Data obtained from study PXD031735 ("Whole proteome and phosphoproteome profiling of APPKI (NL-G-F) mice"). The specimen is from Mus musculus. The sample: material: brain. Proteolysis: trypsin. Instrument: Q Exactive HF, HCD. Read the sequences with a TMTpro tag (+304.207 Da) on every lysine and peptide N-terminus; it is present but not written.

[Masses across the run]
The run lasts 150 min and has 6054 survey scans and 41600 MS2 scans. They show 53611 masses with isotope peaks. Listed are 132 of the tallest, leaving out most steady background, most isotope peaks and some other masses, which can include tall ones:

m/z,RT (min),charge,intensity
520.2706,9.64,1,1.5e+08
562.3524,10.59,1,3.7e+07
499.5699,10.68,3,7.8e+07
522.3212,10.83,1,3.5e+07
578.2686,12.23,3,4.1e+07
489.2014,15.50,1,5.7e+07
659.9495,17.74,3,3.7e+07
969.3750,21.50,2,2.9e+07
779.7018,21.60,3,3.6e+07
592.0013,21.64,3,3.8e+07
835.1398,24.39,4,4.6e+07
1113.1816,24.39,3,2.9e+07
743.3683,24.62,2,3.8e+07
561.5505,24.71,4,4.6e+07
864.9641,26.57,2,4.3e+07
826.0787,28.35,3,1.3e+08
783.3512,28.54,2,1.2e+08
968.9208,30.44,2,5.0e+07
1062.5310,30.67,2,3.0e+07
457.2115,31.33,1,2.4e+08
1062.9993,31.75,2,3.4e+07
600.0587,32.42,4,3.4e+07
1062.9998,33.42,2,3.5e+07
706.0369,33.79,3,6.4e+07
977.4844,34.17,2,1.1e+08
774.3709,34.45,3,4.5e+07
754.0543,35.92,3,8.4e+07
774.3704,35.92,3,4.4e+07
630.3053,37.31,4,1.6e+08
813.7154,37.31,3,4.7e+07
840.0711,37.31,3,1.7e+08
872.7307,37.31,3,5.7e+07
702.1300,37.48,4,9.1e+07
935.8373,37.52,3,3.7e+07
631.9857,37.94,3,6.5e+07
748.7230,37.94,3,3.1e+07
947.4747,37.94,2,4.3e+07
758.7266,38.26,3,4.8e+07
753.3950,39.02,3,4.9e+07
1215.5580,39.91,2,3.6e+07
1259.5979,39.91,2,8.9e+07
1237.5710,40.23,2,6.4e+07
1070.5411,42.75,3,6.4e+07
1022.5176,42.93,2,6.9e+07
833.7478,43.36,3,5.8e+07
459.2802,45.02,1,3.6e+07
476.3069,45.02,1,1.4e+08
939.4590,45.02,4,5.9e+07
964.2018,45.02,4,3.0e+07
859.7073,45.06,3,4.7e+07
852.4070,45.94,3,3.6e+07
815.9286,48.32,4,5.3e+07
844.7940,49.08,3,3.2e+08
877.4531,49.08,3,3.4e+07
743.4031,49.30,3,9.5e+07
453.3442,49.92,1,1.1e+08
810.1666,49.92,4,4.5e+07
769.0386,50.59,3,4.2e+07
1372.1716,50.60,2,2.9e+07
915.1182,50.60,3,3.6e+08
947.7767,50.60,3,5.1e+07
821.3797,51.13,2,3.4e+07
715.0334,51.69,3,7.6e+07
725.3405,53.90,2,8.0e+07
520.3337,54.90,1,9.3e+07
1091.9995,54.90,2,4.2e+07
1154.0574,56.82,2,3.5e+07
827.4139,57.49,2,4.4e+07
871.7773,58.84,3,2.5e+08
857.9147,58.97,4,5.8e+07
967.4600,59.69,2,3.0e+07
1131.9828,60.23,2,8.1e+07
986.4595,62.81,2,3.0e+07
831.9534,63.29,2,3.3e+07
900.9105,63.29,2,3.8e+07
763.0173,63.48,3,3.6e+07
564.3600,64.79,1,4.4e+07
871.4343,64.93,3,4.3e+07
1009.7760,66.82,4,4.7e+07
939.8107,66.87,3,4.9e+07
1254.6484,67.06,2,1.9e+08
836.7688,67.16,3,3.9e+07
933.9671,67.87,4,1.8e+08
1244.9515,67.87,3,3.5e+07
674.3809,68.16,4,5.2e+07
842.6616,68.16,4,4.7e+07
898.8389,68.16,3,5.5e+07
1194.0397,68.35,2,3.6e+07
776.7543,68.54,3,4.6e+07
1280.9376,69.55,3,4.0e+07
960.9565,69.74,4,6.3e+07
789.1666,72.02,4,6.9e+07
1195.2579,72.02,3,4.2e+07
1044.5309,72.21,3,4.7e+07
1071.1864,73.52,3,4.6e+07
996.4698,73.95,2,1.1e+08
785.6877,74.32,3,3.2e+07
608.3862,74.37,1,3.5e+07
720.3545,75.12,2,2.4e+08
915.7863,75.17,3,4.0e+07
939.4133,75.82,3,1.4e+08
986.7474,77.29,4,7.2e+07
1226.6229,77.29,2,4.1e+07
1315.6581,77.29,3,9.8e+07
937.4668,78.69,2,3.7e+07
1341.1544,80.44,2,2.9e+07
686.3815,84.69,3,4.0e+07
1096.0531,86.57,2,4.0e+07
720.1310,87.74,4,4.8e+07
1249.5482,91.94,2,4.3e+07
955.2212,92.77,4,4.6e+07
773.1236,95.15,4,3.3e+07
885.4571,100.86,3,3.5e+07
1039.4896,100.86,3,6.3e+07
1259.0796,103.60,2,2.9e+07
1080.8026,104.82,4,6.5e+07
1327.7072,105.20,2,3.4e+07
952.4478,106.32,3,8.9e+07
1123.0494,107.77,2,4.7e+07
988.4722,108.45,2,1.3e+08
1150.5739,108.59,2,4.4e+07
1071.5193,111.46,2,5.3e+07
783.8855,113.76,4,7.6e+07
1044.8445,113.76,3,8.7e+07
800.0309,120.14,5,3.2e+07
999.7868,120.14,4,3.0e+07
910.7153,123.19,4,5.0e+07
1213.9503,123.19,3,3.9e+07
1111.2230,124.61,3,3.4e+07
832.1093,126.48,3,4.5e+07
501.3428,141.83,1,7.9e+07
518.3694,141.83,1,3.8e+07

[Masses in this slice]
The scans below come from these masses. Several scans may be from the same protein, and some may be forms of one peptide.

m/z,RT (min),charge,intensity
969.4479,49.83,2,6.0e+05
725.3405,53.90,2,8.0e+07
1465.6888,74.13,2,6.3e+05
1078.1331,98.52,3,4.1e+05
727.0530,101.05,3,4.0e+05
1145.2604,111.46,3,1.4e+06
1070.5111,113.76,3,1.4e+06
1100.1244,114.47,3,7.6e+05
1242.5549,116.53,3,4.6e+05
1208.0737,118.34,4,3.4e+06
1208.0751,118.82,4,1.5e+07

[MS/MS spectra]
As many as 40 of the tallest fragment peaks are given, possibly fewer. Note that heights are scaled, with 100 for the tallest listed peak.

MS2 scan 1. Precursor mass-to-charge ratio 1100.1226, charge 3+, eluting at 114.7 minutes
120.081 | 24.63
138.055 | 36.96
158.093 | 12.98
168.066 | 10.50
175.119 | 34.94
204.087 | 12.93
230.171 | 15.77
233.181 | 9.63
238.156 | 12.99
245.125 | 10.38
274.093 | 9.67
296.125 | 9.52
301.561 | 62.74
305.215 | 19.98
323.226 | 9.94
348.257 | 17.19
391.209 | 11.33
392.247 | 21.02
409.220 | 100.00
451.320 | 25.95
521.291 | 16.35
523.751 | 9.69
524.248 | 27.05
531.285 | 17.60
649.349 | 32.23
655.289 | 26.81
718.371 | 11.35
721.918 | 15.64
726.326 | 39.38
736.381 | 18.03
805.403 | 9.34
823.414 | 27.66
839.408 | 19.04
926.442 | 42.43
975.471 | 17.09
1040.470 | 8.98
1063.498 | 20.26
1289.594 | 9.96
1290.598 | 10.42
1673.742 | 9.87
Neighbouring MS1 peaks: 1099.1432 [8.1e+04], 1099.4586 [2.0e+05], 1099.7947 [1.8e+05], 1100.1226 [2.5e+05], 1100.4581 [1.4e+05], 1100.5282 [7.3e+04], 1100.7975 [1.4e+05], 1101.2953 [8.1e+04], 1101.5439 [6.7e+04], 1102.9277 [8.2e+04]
Top hit: SEQSSM[+15.9949]S[+79.9663]IEFGQES[+79.9663]PEHSLAMDFSR picked at isotope +2 (80%) / SEQSS[+79.9663]M[+15.9949]S[+79.9663]IEFGQESPEHSLAMDFSR picked at isotope +2 (10%) / SEQSS[+79.9663]M[+15.9949]SIEFGQES[+79.9663]PEHSLAMDFSR picked at isotope +2 (5%)
Localization is not certain.
Ions assigned (best match): 175.119 (y1), 409.220 (y3), 524.248 (y4), 655.289 (y5), 726.326 (y6), 839.408 (y7), 926.442 (y8), 1063.498 (y9), 1289.594 (y11), 392.247 (b1), 521.291 (b2), 649.349 (b3), 736.381 (b4), 823.414 (b5), 158.093 (y1-NH3), 245.125 (y2-NH3), 391.209 (y3-H2O), 718.371 (b4-H2O), 805.403 (b5-H2O), 120.081 (imm F), 305.215 (cleaved tag), 1290.598 (y11+i)

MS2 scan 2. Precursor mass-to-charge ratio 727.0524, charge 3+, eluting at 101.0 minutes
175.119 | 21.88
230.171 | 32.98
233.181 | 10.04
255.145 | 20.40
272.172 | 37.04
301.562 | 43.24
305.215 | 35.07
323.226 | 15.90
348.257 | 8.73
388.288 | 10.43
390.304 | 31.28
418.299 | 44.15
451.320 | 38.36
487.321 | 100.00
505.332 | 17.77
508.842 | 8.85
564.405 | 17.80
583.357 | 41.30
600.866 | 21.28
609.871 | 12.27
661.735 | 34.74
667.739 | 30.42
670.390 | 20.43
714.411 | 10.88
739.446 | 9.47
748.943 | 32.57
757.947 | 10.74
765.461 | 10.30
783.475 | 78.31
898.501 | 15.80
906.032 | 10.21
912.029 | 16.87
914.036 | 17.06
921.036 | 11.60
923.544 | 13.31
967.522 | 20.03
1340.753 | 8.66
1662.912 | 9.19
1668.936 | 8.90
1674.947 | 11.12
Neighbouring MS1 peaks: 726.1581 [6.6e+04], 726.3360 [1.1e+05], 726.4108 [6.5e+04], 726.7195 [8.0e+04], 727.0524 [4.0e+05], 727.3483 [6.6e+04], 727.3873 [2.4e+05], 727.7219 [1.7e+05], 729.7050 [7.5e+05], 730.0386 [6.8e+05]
Top hit: LS[+79.9663]PKS[+79.9663]DISPLTPR (98%)
Ions assigned: 175.119 (y1), 272.172 (y2), 583.357 (y5), 670.390 (y6), 783.475 (y7), 898.501 (y8), 418.299 (b1), 255.145 (y2-NH3), 765.461 (y7-H2O), 967.522 (y9-H3PO4), 748.943 (y11-H3PO4(2+)), 487.321 (b2-H3PO4), 508.842 (b4-H3PO4(2+)), 390.304 (a1), 305.215 (cleaved tag)

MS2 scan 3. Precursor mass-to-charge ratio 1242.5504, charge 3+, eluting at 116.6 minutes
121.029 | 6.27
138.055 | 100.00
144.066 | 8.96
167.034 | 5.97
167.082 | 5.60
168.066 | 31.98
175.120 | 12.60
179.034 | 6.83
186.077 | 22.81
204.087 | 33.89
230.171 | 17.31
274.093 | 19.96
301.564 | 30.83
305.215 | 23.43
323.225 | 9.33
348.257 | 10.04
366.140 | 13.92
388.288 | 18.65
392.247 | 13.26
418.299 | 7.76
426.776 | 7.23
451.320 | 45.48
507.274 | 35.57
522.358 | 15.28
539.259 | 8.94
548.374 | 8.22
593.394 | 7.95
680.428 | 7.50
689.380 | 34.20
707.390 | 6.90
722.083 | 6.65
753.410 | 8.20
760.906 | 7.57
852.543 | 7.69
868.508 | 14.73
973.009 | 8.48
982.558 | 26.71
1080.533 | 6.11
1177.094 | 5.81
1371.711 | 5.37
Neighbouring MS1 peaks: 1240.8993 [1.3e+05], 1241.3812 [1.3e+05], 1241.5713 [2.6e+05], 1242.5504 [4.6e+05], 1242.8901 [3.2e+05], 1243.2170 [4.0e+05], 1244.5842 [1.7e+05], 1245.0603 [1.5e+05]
Top hit: SDIS[+79.9663]PLT[+79.9663]PRES[+79.9663]S[+79.9663]PLYSPGFSDSTSAAK (30%) / SDISPLT[+79.9663]PRES[+79.9663]S[+79.9663]PLYS[+79.9663]PGFSDSTSAAK (20%) / SDIS[+79.9663]PLT[+79.9663]PRESS[+79.9663]PLY[+79.9663]SPGFSDSTSAAK (15%) / SDISPLT[+79.9663]PRESS[+79.9663]PLY[+79.9663]S[+79.9663]PGFSDSTSAAK (10%) / something else (25%)
Localization is not certain.
Ions assigned (best match): 451.320 (y1), 522.358 (y2), 593.394 (y3), 680.428 (y4), 868.508 (y6), 1371.711 (y11), 392.247 (b1), 507.274 (b2), 689.380 (b4-H3PO4), 1080.533 (b7-H3PO4), 305.215 (cleaved tag)

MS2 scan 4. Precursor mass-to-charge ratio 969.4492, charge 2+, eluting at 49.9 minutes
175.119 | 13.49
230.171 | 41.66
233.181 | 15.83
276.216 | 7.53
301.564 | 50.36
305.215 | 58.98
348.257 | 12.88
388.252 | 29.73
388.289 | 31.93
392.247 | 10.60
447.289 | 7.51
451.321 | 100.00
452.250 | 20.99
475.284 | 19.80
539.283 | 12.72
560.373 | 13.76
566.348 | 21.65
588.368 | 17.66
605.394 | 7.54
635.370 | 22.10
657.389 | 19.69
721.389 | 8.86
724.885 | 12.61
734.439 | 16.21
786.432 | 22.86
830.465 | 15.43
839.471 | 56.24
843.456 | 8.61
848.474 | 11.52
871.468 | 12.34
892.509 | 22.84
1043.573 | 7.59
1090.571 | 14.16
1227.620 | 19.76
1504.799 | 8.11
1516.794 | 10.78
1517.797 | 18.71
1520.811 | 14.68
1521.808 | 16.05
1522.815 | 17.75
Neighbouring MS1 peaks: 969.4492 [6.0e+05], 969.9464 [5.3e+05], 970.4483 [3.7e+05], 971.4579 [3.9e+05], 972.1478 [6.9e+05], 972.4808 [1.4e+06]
Top hit: M[+15.9949]SIS[+79.9663]EGTVS[+79.9663]DK (95%)
Ions assigned: 451.321 (y1), 566.348 (y2), 452.250 (b1), 539.283 (b2), 635.370 (y3-H3PO4), 734.439 (y4-H3PO4), 892.509 (y6-H3PO4), 475.284 (b2-CH4SO), 588.368 (b3-CH4SO), 721.389 (b4-H3PO4), 305.215 (cleaved tag)

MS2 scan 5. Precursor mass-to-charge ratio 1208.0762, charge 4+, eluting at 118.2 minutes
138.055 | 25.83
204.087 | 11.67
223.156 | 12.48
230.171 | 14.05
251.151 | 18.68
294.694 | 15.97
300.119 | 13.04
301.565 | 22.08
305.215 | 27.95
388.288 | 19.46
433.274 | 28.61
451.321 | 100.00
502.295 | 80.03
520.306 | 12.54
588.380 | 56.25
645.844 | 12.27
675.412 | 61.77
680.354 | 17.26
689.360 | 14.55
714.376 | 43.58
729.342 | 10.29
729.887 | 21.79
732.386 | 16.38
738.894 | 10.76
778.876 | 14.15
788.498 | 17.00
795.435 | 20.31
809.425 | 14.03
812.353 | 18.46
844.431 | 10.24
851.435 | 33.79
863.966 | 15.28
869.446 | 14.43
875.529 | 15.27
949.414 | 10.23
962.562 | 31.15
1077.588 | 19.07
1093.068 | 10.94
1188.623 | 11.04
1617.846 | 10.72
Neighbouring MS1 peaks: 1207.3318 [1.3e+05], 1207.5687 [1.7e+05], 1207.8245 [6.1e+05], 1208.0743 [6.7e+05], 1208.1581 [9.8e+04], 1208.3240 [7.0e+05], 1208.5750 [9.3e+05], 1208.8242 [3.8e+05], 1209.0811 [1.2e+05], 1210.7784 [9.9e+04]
Top hit: QS[+79.9663]PDHPTLGASVLHITENGPTEVDYS[+79.9663]PSDIQDSSLSHK picked at isotope +2 (70%) / QS[+79.9663]PDHPTLGASVLHITENGPT[+79.9663]EVDYSPSDIQDSSLSHK picked at isotope +2 (5%) / QS[+79.9663]PDHPTLGASVLHIT[+79.9663]ENGPTEVDYSPSDIQDSSLSHK picked at isotope +2 (5%) / something else (20%)
Localization is not certain.
Ions assigned (best match): 451.321 (y1), 588.380 (y2), 294.694 (y2(2+)), 675.412 (y3), 788.498 (y4), 875.529 (y5), 962.562 (y6), 1077.588 (y7), 1617.846 (y12), 809.425 (y12(2+)), 433.274 (b1), 812.353 (b4), 949.414 (b5), 844.431 (b13(2+)), 680.354 (b16(3+)), 1188.623 (y8-NH3), 502.295 (b2-H3PO4), 714.376 (b4-H3PO4), 851.435 (b5-H3PO4), 645.844 (b10-H3PO4(2+)), 689.360 (b11-H3PO4(2+)), 729.342 (b11-H2O(2+)), 738.894 (b12-H3PO4(2+)), 778.876 (b12-H2O(2+)), 795.435 (b13-H3PO4(2+)), 863.966 (b14-H3PO4(2+)), 223.156 (internal LH-CO), 251.151 (internal LH), 300.119 (internal PSD), 305.215 (cleaved tag)

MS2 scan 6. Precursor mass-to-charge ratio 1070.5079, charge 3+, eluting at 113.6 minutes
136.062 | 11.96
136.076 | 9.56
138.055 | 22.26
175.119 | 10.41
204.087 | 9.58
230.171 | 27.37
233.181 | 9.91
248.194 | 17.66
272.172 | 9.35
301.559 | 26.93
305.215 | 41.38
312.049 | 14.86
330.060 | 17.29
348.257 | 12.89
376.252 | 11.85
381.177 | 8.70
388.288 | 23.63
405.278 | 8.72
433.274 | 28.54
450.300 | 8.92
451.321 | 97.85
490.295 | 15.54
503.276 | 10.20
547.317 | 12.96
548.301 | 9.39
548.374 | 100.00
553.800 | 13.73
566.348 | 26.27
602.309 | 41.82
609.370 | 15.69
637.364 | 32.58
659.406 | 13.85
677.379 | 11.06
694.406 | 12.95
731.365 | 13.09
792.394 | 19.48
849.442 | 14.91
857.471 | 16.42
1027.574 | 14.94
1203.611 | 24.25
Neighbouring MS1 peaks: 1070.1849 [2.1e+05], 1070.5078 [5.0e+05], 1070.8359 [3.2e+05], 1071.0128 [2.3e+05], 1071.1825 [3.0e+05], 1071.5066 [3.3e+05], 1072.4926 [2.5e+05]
Top hit: QGFPDRES[+79.9663]PVS[+79.9663]DLTSTGLYQDK picked at isotope +1 (40%) / QGFPDRES[+79.9663]PVSDLTS[+79.9663]TGLYQDK picked at isotope +1 (20%) / QGFPDRES[+79.9663]PVSDLT[+79.9663]STGLYQDK picked at isotope +1 (20%) / QGFPDRES[+79.9663]PVSDLTST[+79.9663]GLYQDK picked at isotope +1 (15%)
Localization is not certain.
Ions assigned (best match): 451.321 (y1), 566.348 (y2), 694.406 (y3), 857.471 (y4), 1027.574 (y6), 433.274 (b1), 490.295 (b2), 637.364 (b3), 849.442 (b5), 503.276 (b6(2+)), 677.379 (y3-NH3), 1203.611 (b8-H3PO4), 602.309 (b8-H3PO4(2+)), 405.278 (a1), 609.370 (a3), 136.076 (imm Y), 305.215 (cleaved tag)

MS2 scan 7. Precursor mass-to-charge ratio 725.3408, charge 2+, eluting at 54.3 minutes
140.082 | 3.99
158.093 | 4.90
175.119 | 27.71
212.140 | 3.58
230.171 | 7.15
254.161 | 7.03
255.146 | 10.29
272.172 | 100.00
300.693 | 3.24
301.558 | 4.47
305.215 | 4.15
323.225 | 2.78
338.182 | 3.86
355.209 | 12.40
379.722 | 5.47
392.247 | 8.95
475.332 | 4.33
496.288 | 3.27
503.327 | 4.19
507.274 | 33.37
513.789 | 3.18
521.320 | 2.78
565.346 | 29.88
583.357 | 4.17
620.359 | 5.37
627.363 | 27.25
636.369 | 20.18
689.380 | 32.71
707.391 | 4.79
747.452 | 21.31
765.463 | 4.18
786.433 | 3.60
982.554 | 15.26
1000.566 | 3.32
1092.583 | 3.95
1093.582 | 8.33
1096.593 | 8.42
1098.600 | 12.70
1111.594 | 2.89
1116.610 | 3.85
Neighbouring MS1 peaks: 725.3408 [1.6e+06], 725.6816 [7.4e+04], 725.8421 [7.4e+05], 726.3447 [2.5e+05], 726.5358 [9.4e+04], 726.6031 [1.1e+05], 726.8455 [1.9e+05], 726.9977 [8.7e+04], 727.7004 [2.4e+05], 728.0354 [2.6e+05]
Top hit: SDIS[+79.9663]PLT[+79.9663]PR (99%)
Ions assigned: 175.119 (y1), 272.172 (y2), 392.247 (b1), 507.274 (b2), 620.359 (b3), 158.093 (y1-NH3), 254.161 (y2-H2O), 255.146 (y2-NH3), 355.209 (y3-H3PO4), 565.346 (y5-H3PO4), 689.380 (b4-H3PO4), 786.433 (b5-H3PO4), 305.215 (cleaved tag)

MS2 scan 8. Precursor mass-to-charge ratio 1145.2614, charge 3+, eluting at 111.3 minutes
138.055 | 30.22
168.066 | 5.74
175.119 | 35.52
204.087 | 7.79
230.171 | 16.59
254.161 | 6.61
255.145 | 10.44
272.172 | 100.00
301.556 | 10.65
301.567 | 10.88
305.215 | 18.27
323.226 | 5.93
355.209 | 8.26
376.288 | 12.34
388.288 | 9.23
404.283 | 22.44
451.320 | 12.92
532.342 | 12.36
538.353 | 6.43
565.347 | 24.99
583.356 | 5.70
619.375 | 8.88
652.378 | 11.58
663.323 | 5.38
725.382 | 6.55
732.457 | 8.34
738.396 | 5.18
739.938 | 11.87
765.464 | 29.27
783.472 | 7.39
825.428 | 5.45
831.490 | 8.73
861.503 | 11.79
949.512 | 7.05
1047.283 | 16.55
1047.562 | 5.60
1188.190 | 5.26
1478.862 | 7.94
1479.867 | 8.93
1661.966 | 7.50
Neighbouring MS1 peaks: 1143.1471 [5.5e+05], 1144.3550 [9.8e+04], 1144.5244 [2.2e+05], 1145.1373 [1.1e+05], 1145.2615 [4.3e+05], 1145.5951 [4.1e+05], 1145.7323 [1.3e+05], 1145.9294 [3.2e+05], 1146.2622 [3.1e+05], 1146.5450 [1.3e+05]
Top hit: VQSLEGEKLS[+79.9663]PKS[+79.9663]DISPLT[+79.9663]PR (98%)
Ions assigned: 175.119 (y1), 272.172 (y2), 663.323 (y5), 404.283 (b1), 532.342 (b2), 619.375 (b3), 732.457 (b4), 861.503 (b5), 1047.562 (b7), 1479.867 (b8), 254.161 (y2-H2O), 255.145 (y2-NH3), 355.209 (y3-H3PO4), 565.347 (y5-H3PO4), 652.378 (y6-H3PO4), 765.464 (y7-H3PO4), 1661.966 (b10-H3PO4), 831.490 (b10-H3PO4(2+)), 376.288 (a1), 305.215 (cleaved tag)

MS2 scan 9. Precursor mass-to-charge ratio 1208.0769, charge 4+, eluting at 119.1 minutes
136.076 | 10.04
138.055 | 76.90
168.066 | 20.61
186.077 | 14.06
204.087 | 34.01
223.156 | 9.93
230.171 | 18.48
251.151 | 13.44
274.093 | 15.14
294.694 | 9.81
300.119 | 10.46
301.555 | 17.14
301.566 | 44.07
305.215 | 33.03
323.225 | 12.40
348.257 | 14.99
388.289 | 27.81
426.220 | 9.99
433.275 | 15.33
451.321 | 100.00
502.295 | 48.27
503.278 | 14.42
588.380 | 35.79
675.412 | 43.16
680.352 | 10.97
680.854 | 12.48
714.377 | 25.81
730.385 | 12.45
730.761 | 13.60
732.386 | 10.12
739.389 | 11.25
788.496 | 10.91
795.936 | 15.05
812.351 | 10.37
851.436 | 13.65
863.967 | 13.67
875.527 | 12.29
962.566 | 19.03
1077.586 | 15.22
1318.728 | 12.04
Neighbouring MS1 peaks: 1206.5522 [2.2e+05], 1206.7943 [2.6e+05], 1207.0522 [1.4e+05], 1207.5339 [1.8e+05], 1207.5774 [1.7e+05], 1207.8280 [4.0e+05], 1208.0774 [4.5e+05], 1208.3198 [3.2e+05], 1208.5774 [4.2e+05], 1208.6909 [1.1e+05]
Top hit: QS[+79.9663]PDHPTLGASVLHITENGPTEVDYS[+79.9663]PSDIQDSSLSHK picked at isotope +2 (45%) / QS[+79.9663]PDHPTLGASVLHITENGPTEVDYSPS[+79.9663]DIQDSSLSHK picked at isotope +2 (10%) / QS[+79.9663]PDHPTLGASVLHITENGPT[+79.9663]EVDYSPSDIQDSSLSHK picked at isotope +2 (10%) / QS[+79.9663]PDHPTLGASVLHIT[+79.9663]ENGPTEVDYSPSDIQDSSLSHK picked at isotope +2 (10%) / something else (25%)
Localization is not certain.
Ions assigned (best match): 451.321 (y1), 588.380 (y2), 294.694 (y2(2+)), 675.412 (y3), 788.496 (y4), 875.527 (y5), 962.566 (y6), 1077.586 (y7), 1318.728 (y9), 433.275 (b1), 812.351 (b4), 680.352 (b16(3+)), 502.295 (b2-H3PO4), 714.377 (b4-H3PO4), 851.436 (b5-H3PO4), 426.220 (b5-H3PO4(2+)), 863.967 (b14-H3PO4(2+)), 223.156 (internal LH-CO), 251.151 (internal LH), 300.119 (internal PSD), 136.076 (imm Y), 305.215 (cleaved tag)

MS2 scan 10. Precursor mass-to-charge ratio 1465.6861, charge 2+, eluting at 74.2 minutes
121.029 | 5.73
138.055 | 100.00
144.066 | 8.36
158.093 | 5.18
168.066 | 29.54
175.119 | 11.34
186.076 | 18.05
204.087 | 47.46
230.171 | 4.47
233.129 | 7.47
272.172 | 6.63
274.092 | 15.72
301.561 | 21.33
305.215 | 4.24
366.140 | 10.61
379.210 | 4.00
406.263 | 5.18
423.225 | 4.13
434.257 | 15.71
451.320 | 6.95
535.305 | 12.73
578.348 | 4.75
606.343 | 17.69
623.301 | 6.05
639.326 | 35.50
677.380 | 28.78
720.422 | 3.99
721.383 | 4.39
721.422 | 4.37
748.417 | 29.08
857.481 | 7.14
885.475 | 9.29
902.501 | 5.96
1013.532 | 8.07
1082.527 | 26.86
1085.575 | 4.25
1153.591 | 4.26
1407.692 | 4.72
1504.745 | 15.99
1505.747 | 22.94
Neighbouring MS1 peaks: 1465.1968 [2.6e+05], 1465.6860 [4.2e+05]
Top hit: ETAAAHQASSS[+79.9663]PPIDAATAEPYGFR picked at isotope +1 (65%) / ETAAAHQAS[+79.9663]SSPPIDAATAEPYGFR picked at isotope +1 (20%) / ETAAAHQASS[+79.9663]SPPIDAATAEPYGFR picked at isotope +1 (10%)
Localization is not certain.
Ions assigned (best match): 175.119 (y1), 379.210 (y3), 639.326 (y5), 1082.527 (y10), 1407.692 (y13), 1504.745 (y14), 434.257 (b1), 535.305 (b2), 606.343 (b3), 677.380 (b4), 748.417 (b5), 885.475 (b6), 1013.532 (b7), 158.093 (y1-NH3), 1153.591 (b9-H2O), 406.263 (a1), 578.348 (a3), 720.422 (a5), 857.481 (a6), 423.225 (internal PPID), 305.215 (cleaved tag), 721.422 (a5+i), 1505.747 (y14+i)

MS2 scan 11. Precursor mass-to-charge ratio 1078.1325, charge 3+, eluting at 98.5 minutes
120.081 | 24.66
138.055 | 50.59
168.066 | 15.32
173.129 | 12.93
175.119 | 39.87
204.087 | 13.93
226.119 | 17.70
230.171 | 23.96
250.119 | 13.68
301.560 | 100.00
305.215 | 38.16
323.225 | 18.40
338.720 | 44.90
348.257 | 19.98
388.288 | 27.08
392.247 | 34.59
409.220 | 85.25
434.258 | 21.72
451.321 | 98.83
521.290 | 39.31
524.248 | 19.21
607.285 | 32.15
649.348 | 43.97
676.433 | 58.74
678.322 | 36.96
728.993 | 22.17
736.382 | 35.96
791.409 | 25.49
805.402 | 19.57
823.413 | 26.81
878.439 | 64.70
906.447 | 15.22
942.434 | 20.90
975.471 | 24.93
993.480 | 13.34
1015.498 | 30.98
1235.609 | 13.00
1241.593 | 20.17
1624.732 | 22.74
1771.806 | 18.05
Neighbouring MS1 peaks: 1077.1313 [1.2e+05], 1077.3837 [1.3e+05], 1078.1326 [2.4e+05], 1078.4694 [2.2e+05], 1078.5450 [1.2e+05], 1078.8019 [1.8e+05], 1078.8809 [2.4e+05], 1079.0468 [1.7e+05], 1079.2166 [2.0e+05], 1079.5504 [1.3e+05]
Top hit: SEQSSM[+15.9949]S[+79.9663]IEFGQESPEHSLAM[+15.9949]DFSR (50%) / SEQSSM[+15.9949]SIEFGQES[+79.9663]PEHSLAM[+15.9949]DFSR (35%) / something else (15%)
Localization is not certain.
Ions assigned (best match): 175.119 (y1), 409.220 (y3), 524.248 (y4), 942.434 (y8), 392.247 (b1), 521.290 (b2), 649.348 (b3), 736.382 (b4), 823.413 (b5), 607.285 (y5-CH4SO), 678.322 (y6-CH4SO), 791.409 (y7-CH4SO), 878.439 (y8-CH4SO), 1015.498 (y9-CH4SO), 1241.593 (y11-CH4SO), 805.402 (b5-H2O), 906.447 (b6-CH4SO), 120.081 (imm F), 305.215 (cleaved tag)

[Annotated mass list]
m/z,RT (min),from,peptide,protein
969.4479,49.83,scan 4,M[+15.9949]SIS[+79.9663]EGTVS[+79.9663]DK,Map1b
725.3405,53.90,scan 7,SDIS[+79.9663]PLT[+79.9663]PR,Map1b
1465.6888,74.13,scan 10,ETAAAHQASSS[+79.9663]PPIDAATAEPYGFR picked at isotope +1 (site uncertain),Map1b
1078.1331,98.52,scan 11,SEQSSM[+15.9949]S[+79.9663]IEFGQESPEHSLAM[+15.9949]DFSR (site uncertain),Map1b
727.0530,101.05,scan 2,LS[+79.9663]PKS[+79.9663]DISPLTPR,Map1b
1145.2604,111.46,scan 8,VQSLEGEKLS[+79.9663]PKS[+79.9663]DISPLT[+79.9663]PR,Map1b
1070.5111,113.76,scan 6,QGFPDRES[+79.9663]PVS[+79.9663]DLTSTGLYQDK picked at isotope +1 (site uncertain),Map1b
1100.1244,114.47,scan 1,SEQSSM[+15.9949]S[+79.9663]IEFGQES[+79.9663]PEHSLAMDFSR picked at isotope +2 (site uncertain),Map1b
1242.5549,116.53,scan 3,SDIS[+79.9663]PLT[+79.9663]PRES[+79.9663]S[+79.9663]PLYSPGFSDSTSAAK (only a guess),"Map1b, if the peptide is right"
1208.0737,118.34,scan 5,QS[+79.9663]PDHPTLGASVLHITENGPTEVDYS[+79.9663]PSDIQDSSLSHK picked at isotope +2 (site uncertain),Map1b
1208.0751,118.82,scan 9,QS[+79.9663]PDHPTLGASVLHITENGPTEVDYS[+79.9663]PSDIQDSSLSHK picked at isotope +2 (only a guess),"Map1b, if the peptide is right"

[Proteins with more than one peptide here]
- Scans 1, 2, 4, 5, 6, 7, 8, 10 and 11: 8 peptides of Microtubule-associated protein 1B (Map1b, P14873). These scans cover residues 1431-1452, 1515-1525, 1636-1698, 1766-1786 and 1805-1829 of its 2464 residues. Scans 3 and 9 may belong here too.